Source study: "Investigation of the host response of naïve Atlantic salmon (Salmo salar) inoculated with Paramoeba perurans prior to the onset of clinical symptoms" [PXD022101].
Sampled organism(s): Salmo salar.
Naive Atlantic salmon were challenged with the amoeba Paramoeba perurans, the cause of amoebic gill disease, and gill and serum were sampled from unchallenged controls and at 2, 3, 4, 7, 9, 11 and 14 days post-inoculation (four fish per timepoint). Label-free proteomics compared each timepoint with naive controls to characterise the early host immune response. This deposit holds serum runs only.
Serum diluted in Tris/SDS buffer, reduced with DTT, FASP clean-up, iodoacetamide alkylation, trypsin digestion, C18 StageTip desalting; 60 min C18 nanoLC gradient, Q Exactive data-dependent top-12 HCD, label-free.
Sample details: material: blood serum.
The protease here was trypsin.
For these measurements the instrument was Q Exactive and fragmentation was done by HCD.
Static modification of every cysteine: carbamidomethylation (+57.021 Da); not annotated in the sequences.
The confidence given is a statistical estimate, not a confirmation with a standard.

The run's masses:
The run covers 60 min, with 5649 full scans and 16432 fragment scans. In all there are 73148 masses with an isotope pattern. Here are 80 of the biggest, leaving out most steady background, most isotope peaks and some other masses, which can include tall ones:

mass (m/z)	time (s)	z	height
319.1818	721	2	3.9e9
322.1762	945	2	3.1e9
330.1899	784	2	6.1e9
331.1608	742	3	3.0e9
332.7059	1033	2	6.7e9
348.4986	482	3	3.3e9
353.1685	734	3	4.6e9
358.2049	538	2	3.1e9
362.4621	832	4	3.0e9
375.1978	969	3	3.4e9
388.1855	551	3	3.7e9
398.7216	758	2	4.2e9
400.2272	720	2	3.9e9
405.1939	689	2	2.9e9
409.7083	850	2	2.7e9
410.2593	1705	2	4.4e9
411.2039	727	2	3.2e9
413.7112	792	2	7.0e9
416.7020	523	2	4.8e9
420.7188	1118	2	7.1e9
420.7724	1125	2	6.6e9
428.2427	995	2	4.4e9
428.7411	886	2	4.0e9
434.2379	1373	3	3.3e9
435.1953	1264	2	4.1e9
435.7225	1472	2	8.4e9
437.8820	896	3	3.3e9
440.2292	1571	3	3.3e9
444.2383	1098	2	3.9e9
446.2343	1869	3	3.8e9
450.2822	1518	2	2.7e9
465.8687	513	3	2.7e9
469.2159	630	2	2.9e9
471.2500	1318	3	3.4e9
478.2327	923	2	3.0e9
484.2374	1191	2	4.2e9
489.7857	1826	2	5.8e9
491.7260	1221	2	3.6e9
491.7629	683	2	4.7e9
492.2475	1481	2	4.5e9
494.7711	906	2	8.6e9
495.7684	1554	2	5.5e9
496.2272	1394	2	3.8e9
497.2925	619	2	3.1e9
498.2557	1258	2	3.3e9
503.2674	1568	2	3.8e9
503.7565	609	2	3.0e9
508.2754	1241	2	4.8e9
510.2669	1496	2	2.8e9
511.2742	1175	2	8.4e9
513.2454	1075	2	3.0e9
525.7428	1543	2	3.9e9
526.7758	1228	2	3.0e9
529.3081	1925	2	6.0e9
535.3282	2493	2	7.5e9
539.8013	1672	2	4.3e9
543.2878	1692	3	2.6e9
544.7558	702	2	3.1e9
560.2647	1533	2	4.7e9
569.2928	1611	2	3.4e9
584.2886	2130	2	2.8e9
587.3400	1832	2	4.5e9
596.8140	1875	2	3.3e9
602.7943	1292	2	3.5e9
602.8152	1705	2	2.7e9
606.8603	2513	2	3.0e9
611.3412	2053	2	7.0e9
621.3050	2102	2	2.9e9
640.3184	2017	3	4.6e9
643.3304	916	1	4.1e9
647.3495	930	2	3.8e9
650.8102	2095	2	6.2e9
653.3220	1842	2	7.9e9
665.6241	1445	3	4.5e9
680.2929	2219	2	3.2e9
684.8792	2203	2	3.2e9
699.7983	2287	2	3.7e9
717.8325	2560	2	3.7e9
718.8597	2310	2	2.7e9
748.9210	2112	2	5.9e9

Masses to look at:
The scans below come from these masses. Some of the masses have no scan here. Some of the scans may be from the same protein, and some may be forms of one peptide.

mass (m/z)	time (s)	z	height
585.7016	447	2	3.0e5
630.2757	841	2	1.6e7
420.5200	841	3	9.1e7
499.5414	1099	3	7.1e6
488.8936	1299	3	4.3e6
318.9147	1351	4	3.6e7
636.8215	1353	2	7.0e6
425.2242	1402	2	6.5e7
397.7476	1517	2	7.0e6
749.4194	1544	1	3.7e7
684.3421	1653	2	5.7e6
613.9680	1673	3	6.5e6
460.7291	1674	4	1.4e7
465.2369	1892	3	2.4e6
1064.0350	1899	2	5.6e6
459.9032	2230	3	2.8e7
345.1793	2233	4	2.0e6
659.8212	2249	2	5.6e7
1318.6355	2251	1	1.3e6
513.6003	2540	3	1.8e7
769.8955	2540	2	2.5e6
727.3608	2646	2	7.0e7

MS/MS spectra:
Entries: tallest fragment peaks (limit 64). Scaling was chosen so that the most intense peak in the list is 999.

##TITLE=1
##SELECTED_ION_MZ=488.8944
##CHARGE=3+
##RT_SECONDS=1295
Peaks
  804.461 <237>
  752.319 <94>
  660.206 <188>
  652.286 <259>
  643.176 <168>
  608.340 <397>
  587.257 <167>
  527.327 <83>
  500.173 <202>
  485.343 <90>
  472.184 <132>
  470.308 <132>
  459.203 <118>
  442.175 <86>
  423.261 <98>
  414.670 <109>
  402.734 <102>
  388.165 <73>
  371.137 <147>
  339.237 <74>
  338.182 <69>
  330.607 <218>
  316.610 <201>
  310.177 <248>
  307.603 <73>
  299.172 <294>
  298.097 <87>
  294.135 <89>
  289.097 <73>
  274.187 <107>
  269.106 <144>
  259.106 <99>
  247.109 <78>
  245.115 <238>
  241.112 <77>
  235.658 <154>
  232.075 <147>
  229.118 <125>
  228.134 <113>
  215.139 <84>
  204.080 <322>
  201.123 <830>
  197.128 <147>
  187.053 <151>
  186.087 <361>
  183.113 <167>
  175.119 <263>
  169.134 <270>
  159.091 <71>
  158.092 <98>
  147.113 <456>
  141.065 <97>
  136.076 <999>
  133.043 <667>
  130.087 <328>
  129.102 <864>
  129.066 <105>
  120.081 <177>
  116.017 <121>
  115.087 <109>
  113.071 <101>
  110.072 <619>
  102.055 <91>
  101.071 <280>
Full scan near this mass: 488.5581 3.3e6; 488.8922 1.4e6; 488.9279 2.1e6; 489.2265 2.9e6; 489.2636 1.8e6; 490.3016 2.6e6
Peptide call: CAMHCPVGQLYK isolated at M+1, probability 99%
From: von Willebrand factor (vwf, A0ABM3CDC4)
Peaks accounted for: 147.11 is y1, 310.18 is y2, 423.26 is y3, 608.34 is y5, 804.46 is y7, 402.73 is y7^2, 232.08 is b2, 500.17 is b4, 660.21 is b5, 330.61 is b5^2, 129.10 is y1-18, 130.09 is y1-17, 133.04 is a1, 204.08 is a2, 299.17 is internal GQL, 101.07 is imm Q, 110.07 is imm H, 136.08 is imm Y

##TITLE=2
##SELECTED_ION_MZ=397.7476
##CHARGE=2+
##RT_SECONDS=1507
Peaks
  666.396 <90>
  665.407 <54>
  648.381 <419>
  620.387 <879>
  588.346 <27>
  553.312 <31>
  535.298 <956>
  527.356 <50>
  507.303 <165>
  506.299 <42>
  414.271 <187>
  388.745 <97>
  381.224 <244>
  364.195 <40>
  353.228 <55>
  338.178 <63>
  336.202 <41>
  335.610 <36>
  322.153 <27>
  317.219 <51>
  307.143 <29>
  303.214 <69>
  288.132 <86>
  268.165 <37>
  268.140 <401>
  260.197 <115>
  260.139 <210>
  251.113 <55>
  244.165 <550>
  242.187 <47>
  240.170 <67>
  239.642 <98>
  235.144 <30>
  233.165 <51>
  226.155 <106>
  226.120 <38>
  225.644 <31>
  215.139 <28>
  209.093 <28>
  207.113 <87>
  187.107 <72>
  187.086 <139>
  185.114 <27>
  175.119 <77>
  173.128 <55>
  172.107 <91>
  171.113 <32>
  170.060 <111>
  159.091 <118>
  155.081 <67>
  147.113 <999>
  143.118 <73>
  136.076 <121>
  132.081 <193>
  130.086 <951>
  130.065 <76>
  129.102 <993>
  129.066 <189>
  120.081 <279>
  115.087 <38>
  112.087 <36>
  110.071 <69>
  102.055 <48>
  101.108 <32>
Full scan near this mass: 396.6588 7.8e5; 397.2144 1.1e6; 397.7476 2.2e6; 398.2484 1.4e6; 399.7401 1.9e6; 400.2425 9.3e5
Peptide call: [Gln->pyro-Glu]-QRLIGPK, probability 80%
From: KRR1 small subunit processome component (LOC106609767, A0A1S3SIU4), if the peptide is right
Peaks accounted for: 147.11 is y1, 244.17 is y2, 414.27 is y4, 527.36 is y5, 268.14 is b2, 381.22 is b3, 648.38 is b6, 129.10 is y1-18, 130.09 is y1-17, 226.16 is y2-18, 251.11 is b2-17, 364.20 is b3-17, 353.23 is a3, 620.39 is a6, 388.75 is precursor-18^2, 268.17 is internal IGP, 101.11 is imm K, 112.09 is imm R-17

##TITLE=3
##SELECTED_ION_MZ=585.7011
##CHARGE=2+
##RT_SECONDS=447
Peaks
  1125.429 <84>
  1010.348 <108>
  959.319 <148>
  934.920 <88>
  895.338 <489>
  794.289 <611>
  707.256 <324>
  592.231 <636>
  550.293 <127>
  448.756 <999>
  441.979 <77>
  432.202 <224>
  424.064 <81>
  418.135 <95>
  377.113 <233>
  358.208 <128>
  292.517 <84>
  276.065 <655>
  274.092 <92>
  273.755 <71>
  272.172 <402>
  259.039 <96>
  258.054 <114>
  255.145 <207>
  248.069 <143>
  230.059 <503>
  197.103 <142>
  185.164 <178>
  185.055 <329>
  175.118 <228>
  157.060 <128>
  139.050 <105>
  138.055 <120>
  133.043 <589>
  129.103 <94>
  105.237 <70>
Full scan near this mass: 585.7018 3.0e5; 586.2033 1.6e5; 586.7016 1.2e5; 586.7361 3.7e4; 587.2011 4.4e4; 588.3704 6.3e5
Peptide call: CDTSDCCPR, probability 99%
From: von Willebrand factor (vwf, A0ABM3CDC4)
Peaks accounted for: 175.12 is y1, 272.17 is y2, 432.20 is y3, 592.23 is y4, 707.26 is y5, 794.29 is y6, 895.34 is y7, 276.07 is b2, 377.11 is b3, 255.15 is y2-17, 258.05 is b2-18, 133.04 is a1, 248.07 is a2

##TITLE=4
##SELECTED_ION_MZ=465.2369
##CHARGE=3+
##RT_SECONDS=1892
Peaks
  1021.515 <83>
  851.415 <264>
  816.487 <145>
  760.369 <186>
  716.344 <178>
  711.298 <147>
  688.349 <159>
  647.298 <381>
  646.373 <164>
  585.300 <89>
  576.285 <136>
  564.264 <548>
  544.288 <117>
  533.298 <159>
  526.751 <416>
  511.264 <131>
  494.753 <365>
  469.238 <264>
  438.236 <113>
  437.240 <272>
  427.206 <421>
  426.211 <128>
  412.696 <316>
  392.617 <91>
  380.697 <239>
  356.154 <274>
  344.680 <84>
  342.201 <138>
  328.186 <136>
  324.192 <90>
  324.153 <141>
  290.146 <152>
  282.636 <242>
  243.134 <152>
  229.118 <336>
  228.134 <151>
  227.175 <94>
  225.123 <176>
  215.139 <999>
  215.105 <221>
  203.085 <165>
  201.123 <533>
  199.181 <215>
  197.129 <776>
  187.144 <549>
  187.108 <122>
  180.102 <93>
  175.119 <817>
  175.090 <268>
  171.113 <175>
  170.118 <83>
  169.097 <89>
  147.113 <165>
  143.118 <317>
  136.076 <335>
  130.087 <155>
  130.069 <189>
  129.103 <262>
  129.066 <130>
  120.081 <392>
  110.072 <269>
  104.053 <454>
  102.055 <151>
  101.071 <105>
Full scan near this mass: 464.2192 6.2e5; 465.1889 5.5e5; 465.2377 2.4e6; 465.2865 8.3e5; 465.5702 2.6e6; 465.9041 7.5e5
Peptide call: ELVDLLM[Oxidation]HHDR, probability 99%
From: Alpha-1,4 glucan phosphorylase (pygma, B5DG55)
Peaks accounted for: 175.12 is y1, 290.15 is y2, 427.21 is y3, 564.26 is y4, 282.64 is y4^2, 711.30 is y5, 356.15 is y5^2, 412.70 is y6^2, 469.24 is y7^2, 526.75 is y8^2, 576.29 is y9^2, 243.13 is b2, 342.20 is b3, 647.30 is y5-64, 324.15 is y5-64^2, 380.70 is y6-64^2, 437.24 is y7-64^2, 494.75 is y8-64^2, 544.29 is y9-64^2, 225.12 is b2-18, 324.19 is b3-18, 102.06 is a1, 215.14 is a2, 328.19 is internal LVD, 104.05 is imm M, 110.07 is imm H

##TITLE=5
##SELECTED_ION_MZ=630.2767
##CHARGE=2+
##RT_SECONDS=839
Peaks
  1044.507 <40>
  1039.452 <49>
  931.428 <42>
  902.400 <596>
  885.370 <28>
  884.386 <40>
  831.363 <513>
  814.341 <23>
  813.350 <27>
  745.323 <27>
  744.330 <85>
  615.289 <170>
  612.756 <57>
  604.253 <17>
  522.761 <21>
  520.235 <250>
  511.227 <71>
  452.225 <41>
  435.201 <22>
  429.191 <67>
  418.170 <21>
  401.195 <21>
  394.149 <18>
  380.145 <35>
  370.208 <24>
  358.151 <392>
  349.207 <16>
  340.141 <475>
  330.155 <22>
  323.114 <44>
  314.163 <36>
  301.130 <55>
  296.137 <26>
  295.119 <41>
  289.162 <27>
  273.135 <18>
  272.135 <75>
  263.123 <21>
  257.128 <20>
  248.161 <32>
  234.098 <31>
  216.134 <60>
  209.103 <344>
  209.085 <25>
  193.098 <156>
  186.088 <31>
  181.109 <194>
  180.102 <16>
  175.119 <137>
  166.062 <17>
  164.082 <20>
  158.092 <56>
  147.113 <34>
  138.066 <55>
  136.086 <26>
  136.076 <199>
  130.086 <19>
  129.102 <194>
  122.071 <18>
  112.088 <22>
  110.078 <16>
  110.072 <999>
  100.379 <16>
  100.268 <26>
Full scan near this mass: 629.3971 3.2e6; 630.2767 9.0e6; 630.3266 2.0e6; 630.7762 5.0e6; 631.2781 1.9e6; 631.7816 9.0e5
Peptide call: GYHASEYYNR, probability 99%
From: Alpha-1,4 glucan phosphorylase (pygma, B5DG55)
Peaks accounted for: 175.12 is y1, 289.16 is y2, 452.23 is y3, 615.29 is y4, 744.33 is y5, 831.36 is y6, 902.40 is y7, 1039.45 is y8, 520.24 is y8^2, 358.15 is b3, 429.19 is b4, 158.09 is y1-17, 272.14 is y2-17, 435.20 is y3-17, 813.35 is y6-18, 814.34 is y6-17, 884.39 is y7-18, 885.37 is y7-17, 511.23 is y8-18^2, 340.14 is b3-18, 193.10 is a2, 330.16 is a3, 401.20 is a4, 181.11 is internal HA-28, 209.10 is internal HA, 273.14 is internal YH-28, 296.14 is internal HAS, 301.13 is internal YH, 380.15 is internal SEY, 110.07 is imm H, 112.09 is imm R-17, 136.08 is imm Y

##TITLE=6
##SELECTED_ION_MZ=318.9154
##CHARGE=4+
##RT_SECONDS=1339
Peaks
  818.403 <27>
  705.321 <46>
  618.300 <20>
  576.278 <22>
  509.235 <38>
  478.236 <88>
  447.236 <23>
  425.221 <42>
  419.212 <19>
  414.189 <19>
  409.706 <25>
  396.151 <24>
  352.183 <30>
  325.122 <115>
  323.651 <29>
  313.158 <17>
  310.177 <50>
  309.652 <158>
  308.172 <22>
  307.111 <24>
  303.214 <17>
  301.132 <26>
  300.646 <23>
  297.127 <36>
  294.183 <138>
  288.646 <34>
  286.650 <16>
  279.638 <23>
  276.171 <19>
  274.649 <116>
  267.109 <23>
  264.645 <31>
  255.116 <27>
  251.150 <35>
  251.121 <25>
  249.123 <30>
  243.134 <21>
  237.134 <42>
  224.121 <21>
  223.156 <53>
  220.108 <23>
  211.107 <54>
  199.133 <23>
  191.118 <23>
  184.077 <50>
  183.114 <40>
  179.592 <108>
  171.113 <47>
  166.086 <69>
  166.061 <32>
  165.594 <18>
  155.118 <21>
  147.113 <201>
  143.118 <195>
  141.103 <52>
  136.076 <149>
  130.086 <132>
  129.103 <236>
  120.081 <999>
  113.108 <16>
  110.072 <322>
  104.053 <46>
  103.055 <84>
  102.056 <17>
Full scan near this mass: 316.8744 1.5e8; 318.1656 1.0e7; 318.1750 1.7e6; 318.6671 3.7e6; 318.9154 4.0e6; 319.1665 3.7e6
Peptide call: FAVHLEEHYK, probability 99%
From: Alpha-1,4 glucan phosphorylase (pygma, B5DG55)
Peaks accounted for: 147.11 is y1, 310.18 is y2, 447.24 is y3, 224.12 is y3^2, 576.28 is y4, 288.65 is y4^2, 705.32 is y5, 818.40 is y6, 409.71 is y6^2, 478.24 is y7^2, 352.18 is y8^3, 129.10 is y1-18, 130.09 is y1-17, 279.64 is y4-18^2, 191.12 is a2, 143.12 is internal AV-28, 171.11 is internal AV, 223.16 is internal HL-28, 237.13 is internal VH, 243.13 is internal LE, 251.15 is internal HL, 267.11 is internal EH, 301.13 is internal HY, 308.17 is internal AVH, 396.15 is internal EEH, 509.24 is internal HLEE, 102.06 is imm E, 110.07 is imm H, 120.08 is imm F, 136.08 is imm Y

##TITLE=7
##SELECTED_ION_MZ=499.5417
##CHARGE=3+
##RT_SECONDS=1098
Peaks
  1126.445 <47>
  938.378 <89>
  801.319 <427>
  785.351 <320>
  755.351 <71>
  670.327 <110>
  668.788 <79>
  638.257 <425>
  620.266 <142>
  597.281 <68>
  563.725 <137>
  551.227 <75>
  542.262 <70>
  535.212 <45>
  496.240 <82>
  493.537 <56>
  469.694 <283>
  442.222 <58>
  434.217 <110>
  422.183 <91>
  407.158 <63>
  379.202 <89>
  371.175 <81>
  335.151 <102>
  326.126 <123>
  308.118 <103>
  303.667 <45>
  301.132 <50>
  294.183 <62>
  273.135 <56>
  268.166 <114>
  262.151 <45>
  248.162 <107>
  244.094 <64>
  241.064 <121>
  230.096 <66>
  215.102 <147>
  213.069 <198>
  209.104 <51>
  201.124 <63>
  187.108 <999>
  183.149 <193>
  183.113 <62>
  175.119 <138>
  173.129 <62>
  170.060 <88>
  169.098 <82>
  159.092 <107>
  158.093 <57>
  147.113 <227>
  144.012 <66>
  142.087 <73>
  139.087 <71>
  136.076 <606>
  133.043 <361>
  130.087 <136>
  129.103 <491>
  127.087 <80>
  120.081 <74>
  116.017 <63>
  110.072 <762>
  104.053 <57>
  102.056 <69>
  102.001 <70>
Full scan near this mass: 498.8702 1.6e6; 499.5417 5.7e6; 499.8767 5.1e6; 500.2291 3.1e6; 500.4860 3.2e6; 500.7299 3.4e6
Peptide call: CPIGMHYSECSR, probability 99%
From: von Willebrand factor (vwf, A0ABM3CDC4)
Peaks accounted for: 175.12 is y1, 262.15 is y2, 422.18 is y3, 551.23 is y4, 638.26 is y5, 801.32 is y6, 938.38 is y7, 469.69 is y7^2, 535.21 is y8^2, 1126.45 is y9, 563.73 is y9^2, 620.27 is y10^2, 668.79 is y11^2, 371.18 is b3, 158.09 is y1-17, 133.04 is a1, 230.10 is a2, 493.54 is precursor-18^3, 268.17 is internal PIG, 273.14 is internal HY-28, 301.13 is internal HY, 326.13 is internal GMH, 102.06 is imm E, 104.05 is imm M, 110.07 is imm H, 136.08 is imm Y

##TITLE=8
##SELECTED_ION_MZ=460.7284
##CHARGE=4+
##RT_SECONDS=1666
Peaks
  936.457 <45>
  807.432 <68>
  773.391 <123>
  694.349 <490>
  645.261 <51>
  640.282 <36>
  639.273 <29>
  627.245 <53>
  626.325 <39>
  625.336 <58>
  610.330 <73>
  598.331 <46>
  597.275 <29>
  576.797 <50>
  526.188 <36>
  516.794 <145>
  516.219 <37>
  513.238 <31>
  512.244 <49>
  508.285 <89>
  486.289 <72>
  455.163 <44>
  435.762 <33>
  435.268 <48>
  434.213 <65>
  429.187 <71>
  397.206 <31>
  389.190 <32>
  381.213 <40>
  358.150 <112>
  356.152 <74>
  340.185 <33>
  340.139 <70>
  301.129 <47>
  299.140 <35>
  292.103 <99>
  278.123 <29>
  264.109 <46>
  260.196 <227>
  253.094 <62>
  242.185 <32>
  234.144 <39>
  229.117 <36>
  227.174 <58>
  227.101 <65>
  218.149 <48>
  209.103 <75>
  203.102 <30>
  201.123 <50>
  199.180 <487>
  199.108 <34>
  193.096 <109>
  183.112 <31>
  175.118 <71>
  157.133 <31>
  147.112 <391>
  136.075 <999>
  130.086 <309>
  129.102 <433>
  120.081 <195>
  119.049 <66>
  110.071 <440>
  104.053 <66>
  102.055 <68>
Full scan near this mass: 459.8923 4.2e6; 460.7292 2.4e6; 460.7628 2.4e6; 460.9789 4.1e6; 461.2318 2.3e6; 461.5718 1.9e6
Peptide call: GYHASEYYNRIPELK, probability 99%
From: Alpha-1,4 glucan phosphorylase (pygma, B5DG55)
Peaks accounted for: 147.11 is y1, 260.20 is y2, 486.29 is y4, 516.79 is y8^2, 598.33 is y9^2, 358.15 is b3, 429.19 is b4, 516.22 is b5, 645.26 is b6, 129.10 is y1-18, 130.09 is y1-17, 242.19 is y2-18, 508.29 is y8-17^2, 340.14 is b3-18, 627.25 is b6-18, 193.10 is a2, 199.11 is internal PE-28, 209.10 is internal HA, 227.10 is internal PE, 301.13 is internal YH, 340.19 is internal IPE, 434.21 is internal YNR, 597.28 is internal YYNR, 102.06 is imm E, 110.07 is imm H, 136.08 is imm Y

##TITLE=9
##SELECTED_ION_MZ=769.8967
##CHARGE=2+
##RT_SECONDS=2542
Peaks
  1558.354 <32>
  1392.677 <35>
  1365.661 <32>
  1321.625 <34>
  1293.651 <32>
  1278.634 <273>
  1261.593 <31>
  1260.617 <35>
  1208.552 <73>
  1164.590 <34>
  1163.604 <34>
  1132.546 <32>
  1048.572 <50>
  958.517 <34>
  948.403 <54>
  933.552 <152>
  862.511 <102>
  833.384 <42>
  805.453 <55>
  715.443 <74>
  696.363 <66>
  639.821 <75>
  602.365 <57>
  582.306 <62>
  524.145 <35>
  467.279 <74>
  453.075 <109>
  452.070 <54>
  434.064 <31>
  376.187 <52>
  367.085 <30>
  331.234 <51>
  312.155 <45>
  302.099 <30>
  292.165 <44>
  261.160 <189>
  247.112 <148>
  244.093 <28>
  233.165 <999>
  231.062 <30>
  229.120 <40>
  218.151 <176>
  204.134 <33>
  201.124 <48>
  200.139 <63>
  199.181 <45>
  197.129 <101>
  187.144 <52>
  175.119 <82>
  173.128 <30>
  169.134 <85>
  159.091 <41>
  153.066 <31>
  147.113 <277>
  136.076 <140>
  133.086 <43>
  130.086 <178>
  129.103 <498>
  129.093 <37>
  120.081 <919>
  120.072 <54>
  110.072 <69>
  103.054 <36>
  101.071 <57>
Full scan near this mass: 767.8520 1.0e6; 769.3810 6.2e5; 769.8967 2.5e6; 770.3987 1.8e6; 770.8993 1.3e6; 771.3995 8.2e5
Peptide call: FIDDDAFIRDIAK, probability 99%
From: Alpha-1,4 glucan phosphorylase (pygma, B5DG55)
Peaks accounted for: 147.11 is y1, 218.15 is y2, 331.23 is y3, 602.37 is y5, 715.44 is y6, 862.51 is y7, 933.55 is y8, 467.28 is y8^2, 1048.57 is y9, 1163.60 is y10, 582.31 is y10^2, 1278.63 is y11, 639.82 is y11^2, 696.36 is y12^2, 261.16 is b2, 376.19 is b3, 1208.55 is b10, 1392.68 is b12, 129.10 is y1-18, 130.09 is y1-17, 200.14 is y2-18, 201.12 is y2-17, 1260.62 is y11-18, 1261.59 is y11-17, 233.17 is a2, 229.12 is internal ID, 231.06 is internal DD, 302.10 is internal DDA, 120.08 is imm F

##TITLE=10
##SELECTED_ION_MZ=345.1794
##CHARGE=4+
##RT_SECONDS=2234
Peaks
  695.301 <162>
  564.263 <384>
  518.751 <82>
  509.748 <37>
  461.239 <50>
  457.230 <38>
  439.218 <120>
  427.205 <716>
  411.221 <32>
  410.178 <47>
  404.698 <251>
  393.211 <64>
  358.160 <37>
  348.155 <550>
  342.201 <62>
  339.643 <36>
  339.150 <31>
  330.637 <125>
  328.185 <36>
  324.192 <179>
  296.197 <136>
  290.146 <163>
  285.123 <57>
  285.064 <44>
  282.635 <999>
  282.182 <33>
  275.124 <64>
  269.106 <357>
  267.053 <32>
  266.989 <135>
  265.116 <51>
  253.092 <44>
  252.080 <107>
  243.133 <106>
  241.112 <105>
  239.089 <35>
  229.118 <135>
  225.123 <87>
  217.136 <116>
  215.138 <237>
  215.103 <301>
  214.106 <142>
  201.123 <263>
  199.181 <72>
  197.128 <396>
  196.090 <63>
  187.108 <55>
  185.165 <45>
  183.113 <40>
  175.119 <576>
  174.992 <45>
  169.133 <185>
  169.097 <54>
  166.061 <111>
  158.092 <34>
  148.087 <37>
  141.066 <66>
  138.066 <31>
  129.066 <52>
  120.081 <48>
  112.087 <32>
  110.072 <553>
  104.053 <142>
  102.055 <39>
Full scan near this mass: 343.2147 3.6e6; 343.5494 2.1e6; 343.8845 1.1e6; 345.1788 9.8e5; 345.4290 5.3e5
Relative to scan 4, this peptide measures about 16.00 Da lighter. Shared peaks include scan 4's b2, b3, y1, y2, y3, y4 and y4^2. Shifted by that mass, divided by the ion's charge: that scan's y5 to 695.30, y5^2 to 348.16, y6^2 to 404.70, y7^2 to 461.24, y8^2 to 518.75.
Peptide call: ELVDLLMHHDR, probability 99%
From: Alpha-1,4 glucan phosphorylase (pygma, B5DG55)
Peaks accounted for: 175.12 is y1, 290.15 is y2, 427.21 is y3, 214.11 is y3^2, 564.26 is y4, 282.64 is y4^2, 695.30 is y5, 348.16 is y5^2, 404.70 is y6^2, 461.24 is y7^2, 518.75 is y8^2, 243.13 is b2, 342.20 is b3, 457.23 is b4, 158.09 is y1-17, 410.18 is y3-17, 339.15 is y5-18^2, 339.64 is y5-17^2, 509.75 is y8-18^2, 225.12 is b2-18, 324.19 is b3-18, 439.22 is b4-18, 102.06 is a1, 215.14 is a2, 187.11 is internal VD-28, 201.12 is internal DL-28, 215.10 is internal VD, 229.12 is internal DL, 241.11 is internal MH-28, 253.09 is internal HD, 269.11 is internal MH, 275.12 is internal HH, 328.19 is internal LVD, 104.05 is imm M, 110.07 is imm H, 112.09 is imm R-17

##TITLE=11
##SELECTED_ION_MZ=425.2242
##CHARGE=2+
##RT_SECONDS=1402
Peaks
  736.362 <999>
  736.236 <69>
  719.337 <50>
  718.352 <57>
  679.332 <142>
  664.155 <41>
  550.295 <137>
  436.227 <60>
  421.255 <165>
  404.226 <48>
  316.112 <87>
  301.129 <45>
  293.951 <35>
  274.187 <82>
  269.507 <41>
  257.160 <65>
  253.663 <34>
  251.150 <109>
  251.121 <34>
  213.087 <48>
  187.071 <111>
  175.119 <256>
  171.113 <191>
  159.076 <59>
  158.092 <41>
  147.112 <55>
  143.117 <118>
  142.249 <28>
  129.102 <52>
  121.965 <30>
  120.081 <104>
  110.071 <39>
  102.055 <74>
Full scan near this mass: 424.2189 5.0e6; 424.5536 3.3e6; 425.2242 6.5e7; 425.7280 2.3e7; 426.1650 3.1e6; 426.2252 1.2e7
Peptide call: IGEEFVR, probability 90%
From: Alpha-1,4 glucan phosphorylase (pygma, B5DG55)
Peaks accounted for: 175.12 is y1, 274.19 is y2, 421.26 is y3, 550.30 is y4, 736.36 is y6, 171.11 is b2, 158.09 is y1-17, 257.16 is y2-17, 404.23 is y3-17, 718.35 is y6-18, 719.34 is y6-17, 143.12 is a2, 159.08 is internal GE-28, 187.07 is internal GE, 316.11 is internal GEE, 102.06 is imm E, 120.08 is imm F

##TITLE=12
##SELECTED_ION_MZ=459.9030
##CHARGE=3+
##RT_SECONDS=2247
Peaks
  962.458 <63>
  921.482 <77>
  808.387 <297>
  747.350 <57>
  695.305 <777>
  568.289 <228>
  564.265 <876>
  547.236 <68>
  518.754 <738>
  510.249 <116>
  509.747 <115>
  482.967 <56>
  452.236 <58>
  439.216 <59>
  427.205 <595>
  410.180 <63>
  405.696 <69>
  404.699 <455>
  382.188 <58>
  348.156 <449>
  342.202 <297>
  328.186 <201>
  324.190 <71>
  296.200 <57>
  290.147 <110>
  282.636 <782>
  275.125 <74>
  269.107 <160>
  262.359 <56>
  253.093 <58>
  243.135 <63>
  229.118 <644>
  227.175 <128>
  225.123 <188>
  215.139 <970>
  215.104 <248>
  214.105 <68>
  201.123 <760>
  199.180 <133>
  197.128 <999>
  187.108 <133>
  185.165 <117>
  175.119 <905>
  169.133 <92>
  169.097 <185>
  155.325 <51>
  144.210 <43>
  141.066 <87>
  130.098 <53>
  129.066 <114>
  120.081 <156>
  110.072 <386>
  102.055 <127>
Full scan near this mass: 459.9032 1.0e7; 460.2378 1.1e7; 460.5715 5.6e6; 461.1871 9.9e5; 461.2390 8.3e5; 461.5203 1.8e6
Same neutral mass as scan 10, in a different charge state and at about the same time. Shared peaks include that scan's y3, y3^2, y4, y4^2, y5, y5^2, y6^2 and y8^2.
Peptide call: ELVDLLMHHDR, probability 99%
From: Alpha-1,4 glucan phosphorylase (pygma, B5DG55)
Peaks accounted for: 175.12 is y1, 290.15 is y2, 427.21 is y3, 214.11 is y3^2, 564.27 is y4, 282.64 is y4^2, 695.31 is y5, 348.16 is y5^2, 808.39 is y6, 404.70 is y6^2, 921.48 is y7, 518.75 is y8^2, 568.29 is y9^2, 243.14 is b2, 342.20 is b3, 410.18 is y3-17, 547.24 is y4-17, 452.24 is y7-18^2, 509.75 is y8-18^2, 225.12 is b2-18, 324.19 is b3-18, 439.22 is b4-18, 102.06 is a1, 215.14 is a2, 187.11 is internal VD-28, 199.18 is internal LL-28, 201.12 is internal DL-28, 215.10 is internal VD, 227.18 is internal LL, 229.12 is internal DL, 253.09 is internal HD, 269.11 is internal MH, 275.13 is internal HH, 328.19 is internal LVD, 382.19 is internal LMH, 110.07 is imm H, 510.25 is y8-18^2 iso1

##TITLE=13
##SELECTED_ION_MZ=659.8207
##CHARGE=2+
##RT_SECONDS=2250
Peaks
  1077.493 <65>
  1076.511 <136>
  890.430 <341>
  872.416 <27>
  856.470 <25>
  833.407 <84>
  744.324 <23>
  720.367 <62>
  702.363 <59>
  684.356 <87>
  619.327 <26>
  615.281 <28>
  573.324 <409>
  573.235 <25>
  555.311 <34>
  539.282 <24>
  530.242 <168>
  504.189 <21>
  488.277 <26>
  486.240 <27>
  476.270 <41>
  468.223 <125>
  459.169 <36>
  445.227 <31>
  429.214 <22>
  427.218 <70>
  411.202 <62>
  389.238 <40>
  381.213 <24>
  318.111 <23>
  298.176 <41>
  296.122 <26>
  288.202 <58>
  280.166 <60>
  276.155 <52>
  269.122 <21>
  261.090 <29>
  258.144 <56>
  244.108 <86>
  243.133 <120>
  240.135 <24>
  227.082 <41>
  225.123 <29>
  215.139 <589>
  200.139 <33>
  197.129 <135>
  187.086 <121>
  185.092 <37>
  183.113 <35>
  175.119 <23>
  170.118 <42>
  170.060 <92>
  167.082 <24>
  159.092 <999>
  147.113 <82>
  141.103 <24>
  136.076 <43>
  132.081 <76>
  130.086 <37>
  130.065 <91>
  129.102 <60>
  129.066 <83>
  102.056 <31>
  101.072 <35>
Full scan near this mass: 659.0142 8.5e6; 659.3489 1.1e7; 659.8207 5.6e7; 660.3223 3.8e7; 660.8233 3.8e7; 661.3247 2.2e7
Peptide call: EIWGMEPSLEK, probability 99%
From: Alpha-1,4 glucan phosphorylase (pygma, B5DG55)
Peaks accounted for: 147.11 is y1, 276.16 is y2, 389.24 is y3, 476.27 is y4, 573.32 is y5, 702.36 is y6, 833.41 is y7, 890.43 is y8, 1076.51 is y9, 243.13 is b2, 429.21 is b3, 486.24 is b4, 129.10 is y1-18, 130.09 is y1-17, 258.14 is y2-18, 555.31 is y5-18, 684.36 is y6-18, 872.42 is y8-18, 530.24 is y9-17^2, 225.12 is b2-18, 411.20 is b3-18, 468.22 is b4-18, 102.06 is a1, 215.14 is a2, 167.08 is internal PS-18, 185.09 is internal PS, 244.11 is internal WG, 261.09 is internal ME, 280.17 is internal PSL-18, 298.18 is internal PSL, 318.11 is internal GME, 427.22 is internal EPSL, 504.19 is internal WGME, 159.09 is imm W

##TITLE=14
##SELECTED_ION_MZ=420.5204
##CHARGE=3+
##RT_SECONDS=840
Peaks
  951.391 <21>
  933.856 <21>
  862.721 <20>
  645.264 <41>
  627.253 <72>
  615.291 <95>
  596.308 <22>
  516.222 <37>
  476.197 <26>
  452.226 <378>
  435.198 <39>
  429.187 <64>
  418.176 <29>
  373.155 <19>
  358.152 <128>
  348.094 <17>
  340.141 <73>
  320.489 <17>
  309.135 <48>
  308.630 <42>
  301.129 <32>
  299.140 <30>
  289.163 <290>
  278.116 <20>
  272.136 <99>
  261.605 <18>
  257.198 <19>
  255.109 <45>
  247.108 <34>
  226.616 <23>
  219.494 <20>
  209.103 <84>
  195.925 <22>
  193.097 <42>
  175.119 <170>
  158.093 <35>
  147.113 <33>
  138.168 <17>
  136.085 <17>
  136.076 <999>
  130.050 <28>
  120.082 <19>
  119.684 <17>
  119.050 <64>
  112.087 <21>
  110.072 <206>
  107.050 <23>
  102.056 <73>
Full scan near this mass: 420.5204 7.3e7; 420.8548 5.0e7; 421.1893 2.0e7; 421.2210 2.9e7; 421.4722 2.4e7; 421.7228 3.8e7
Same neutral mass as scan 5, in a different charge state and at about the same time. The peaks in common include scan 5's b3, b4, y1, y2, y3 and y4.
Peptide call: GYHASEYYNR, probability 99%
From: Alpha-1,4 glucan phosphorylase (pygma, B5DG55)
Peaks accounted for: 175.12 is y1, 289.16 is y2, 452.23 is y3, 226.62 is y3^2, 615.29 is y4, 358.15 is b3, 429.19 is b4, 516.22 is b5, 645.26 is b6, 158.09 is y1-17, 272.14 is y2-17, 435.20 is y3-17, 340.14 is b3-18, 627.25 is b6-18, 193.10 is a2, 209.10 is internal HA, 278.12 is internal YN, 301.13 is internal YH, 102.06 is imm E, 110.07 is imm H, 112.09 is imm R-17, 136.08 is imm Y

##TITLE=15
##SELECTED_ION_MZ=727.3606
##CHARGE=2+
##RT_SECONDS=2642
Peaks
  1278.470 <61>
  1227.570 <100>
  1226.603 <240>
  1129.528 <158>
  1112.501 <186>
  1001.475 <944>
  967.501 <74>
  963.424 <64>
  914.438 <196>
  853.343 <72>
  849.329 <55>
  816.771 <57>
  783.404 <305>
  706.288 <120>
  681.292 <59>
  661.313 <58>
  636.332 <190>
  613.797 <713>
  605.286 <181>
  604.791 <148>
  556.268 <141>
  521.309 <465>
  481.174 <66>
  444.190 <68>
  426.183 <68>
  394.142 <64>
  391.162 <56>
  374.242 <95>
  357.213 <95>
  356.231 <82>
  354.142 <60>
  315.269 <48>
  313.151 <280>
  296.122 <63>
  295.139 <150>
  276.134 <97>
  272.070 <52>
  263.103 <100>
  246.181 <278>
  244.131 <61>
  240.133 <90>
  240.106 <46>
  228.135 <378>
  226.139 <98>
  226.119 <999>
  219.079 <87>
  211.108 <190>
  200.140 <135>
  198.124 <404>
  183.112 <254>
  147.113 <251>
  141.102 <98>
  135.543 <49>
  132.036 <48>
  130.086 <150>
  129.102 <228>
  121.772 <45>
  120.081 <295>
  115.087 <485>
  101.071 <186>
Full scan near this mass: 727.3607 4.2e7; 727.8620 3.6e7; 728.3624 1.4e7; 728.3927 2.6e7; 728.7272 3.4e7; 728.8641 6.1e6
Peptide call: INPQSMFDFQVK, probability 99%
From: Alpha-1,4 glucan phosphorylase (pygma, B5DG55)
Peaks accounted for: 147.11 is y1, 246.18 is y2, 374.24 is y3, 521.31 is y4, 636.33 is y5, 783.40 is y6, 914.44 is y7, 1001.48 is y8, 1129.53 is y9, 613.80 is y10^2, 228.14 is b2, 129.10 is y1-18, 130.09 is y1-17, 356.23 is y3-18, 357.21 is y3-17, 1112.50 is y9-17, 556.27 is y9-18^2, 604.79 is y10-18^2, 605.29 is y10-17^2, 211.11 is b2-17, 200.14 is a2, 198.12 is internal PQ-28, 219.08 is internal SM, 226.12 is internal PQ, 263.10 is internal FD, 276.13 is internal FQ, 295.14 is internal PQS-18, 313.15 is internal PQS, 391.16 is internal DFQ, 394.14 is internal MFD, 444.19 is internal PQSM, 481.17 is internal SMFD, 706.29 is internal PQSMFD, 101.07 is imm Q, 120.08 is imm F

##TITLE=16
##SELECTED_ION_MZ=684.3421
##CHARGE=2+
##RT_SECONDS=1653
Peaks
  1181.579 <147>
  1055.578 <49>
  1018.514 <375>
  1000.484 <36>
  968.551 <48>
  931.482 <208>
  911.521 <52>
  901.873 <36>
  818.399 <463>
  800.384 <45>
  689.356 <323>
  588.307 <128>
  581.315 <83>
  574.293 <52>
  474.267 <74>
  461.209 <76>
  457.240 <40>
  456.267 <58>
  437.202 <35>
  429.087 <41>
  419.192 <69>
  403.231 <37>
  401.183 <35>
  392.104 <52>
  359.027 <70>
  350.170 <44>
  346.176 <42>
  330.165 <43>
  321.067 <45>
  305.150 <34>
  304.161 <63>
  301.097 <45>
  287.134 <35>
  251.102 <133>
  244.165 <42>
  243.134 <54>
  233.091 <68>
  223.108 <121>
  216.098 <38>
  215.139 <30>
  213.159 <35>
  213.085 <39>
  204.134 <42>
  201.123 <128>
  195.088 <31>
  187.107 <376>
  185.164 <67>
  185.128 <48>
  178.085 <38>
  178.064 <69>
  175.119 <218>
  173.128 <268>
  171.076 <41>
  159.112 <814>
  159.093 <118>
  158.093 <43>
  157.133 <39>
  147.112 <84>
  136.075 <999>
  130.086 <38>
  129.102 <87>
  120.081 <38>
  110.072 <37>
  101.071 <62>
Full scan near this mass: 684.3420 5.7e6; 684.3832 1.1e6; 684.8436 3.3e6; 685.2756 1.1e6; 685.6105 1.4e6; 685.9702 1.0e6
Peptide call: SVYSLETNAVER, probability 99%
From: von Willebrand factor (vwf, A0ABM3CDC4)
Peaks accounted for: 175.12 is y1, 304.16 is y2, 403.23 is y3, 474.27 is y4, 588.31 is y5, 689.36 is y6, 818.40 is y7, 931.48 is y8, 1018.51 is y9, 1181.58 is y10, 187.11 is b2, 350.17 is b3, 437.20 is b4, 158.09 is y1-17, 287.13 is y2-17, 457.24 is y4-17, 800.38 is y7-18, 419.19 is b4-18, 159.11 is a2, 173.13 is internal SL-28, 201.12 is internal SL, 215.14 is internal LE-28, 216.10 is internal TN, 223.11 is internal YS-28, 233.09 is internal YS-18, 243.13 is internal LE, 251.10 is internal YS, 330.17 is internal SLE, 136.08 is imm Y

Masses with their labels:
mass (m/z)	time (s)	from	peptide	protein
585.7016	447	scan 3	CDTSDCCPR	vwf
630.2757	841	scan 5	GYHASEYYNR	pygma
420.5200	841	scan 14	GYHASEYYNR	pygma
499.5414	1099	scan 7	CPIGMHYSECSR	vwf
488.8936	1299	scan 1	CAMHCPVGQLYK isolated at M+1	vwf
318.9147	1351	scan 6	FAVHLEEHYK	pygma
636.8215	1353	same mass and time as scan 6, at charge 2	FAVHLEEHYK	pygma
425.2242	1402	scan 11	IGEEFVR	pygma
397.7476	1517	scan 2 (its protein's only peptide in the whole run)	[Gln->pyro-Glu]-QRLIGPK (uncertain)	KRR1 small subunit processome component (A0A1S3SIU4), if the peptide is right (rests on one peptide)
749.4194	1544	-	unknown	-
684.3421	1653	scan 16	SVYSLETNAVER	vwf
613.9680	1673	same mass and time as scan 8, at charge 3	GYHASEYYNRIPELK	pygma
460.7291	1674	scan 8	GYHASEYYNRIPELK	pygma
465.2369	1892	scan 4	ELVDLLM[Oxidation]HHDR	pygma
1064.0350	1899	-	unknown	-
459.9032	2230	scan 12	ELVDLLMHHDR	pygma
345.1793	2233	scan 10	ELVDLLMHHDR	pygma
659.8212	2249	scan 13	EIWGMEPSLEK	pygma
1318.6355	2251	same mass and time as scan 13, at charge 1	EIWGMEPSLEK	pygma
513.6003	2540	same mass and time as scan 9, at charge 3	FIDDDAFIRDIAK	pygma
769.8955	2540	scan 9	FIDDDAFIRDIAK	pygma
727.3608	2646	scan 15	INPQSMFDFQVK	pygma

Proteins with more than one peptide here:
- Scans 1, 3, 7 and 16: 4 peptides of von Willebrand factor (vwf, A0ABM3CDC4). These scans cover residues 294-305, 647-658, 2644-2652 and 2837-2848 of its 2891 residues.
- Scans 4, 5, 6, 8, 9, 10, 11, 12, 13, 14 and 15: 8 peptides of Alpha-1,4 glucan phosphorylase (pygma, B5DG55). These scans cover residues 508-514, 525-537, 546-555, 558-569, 727-741, 762-772 and 825-835 of its 844 residues.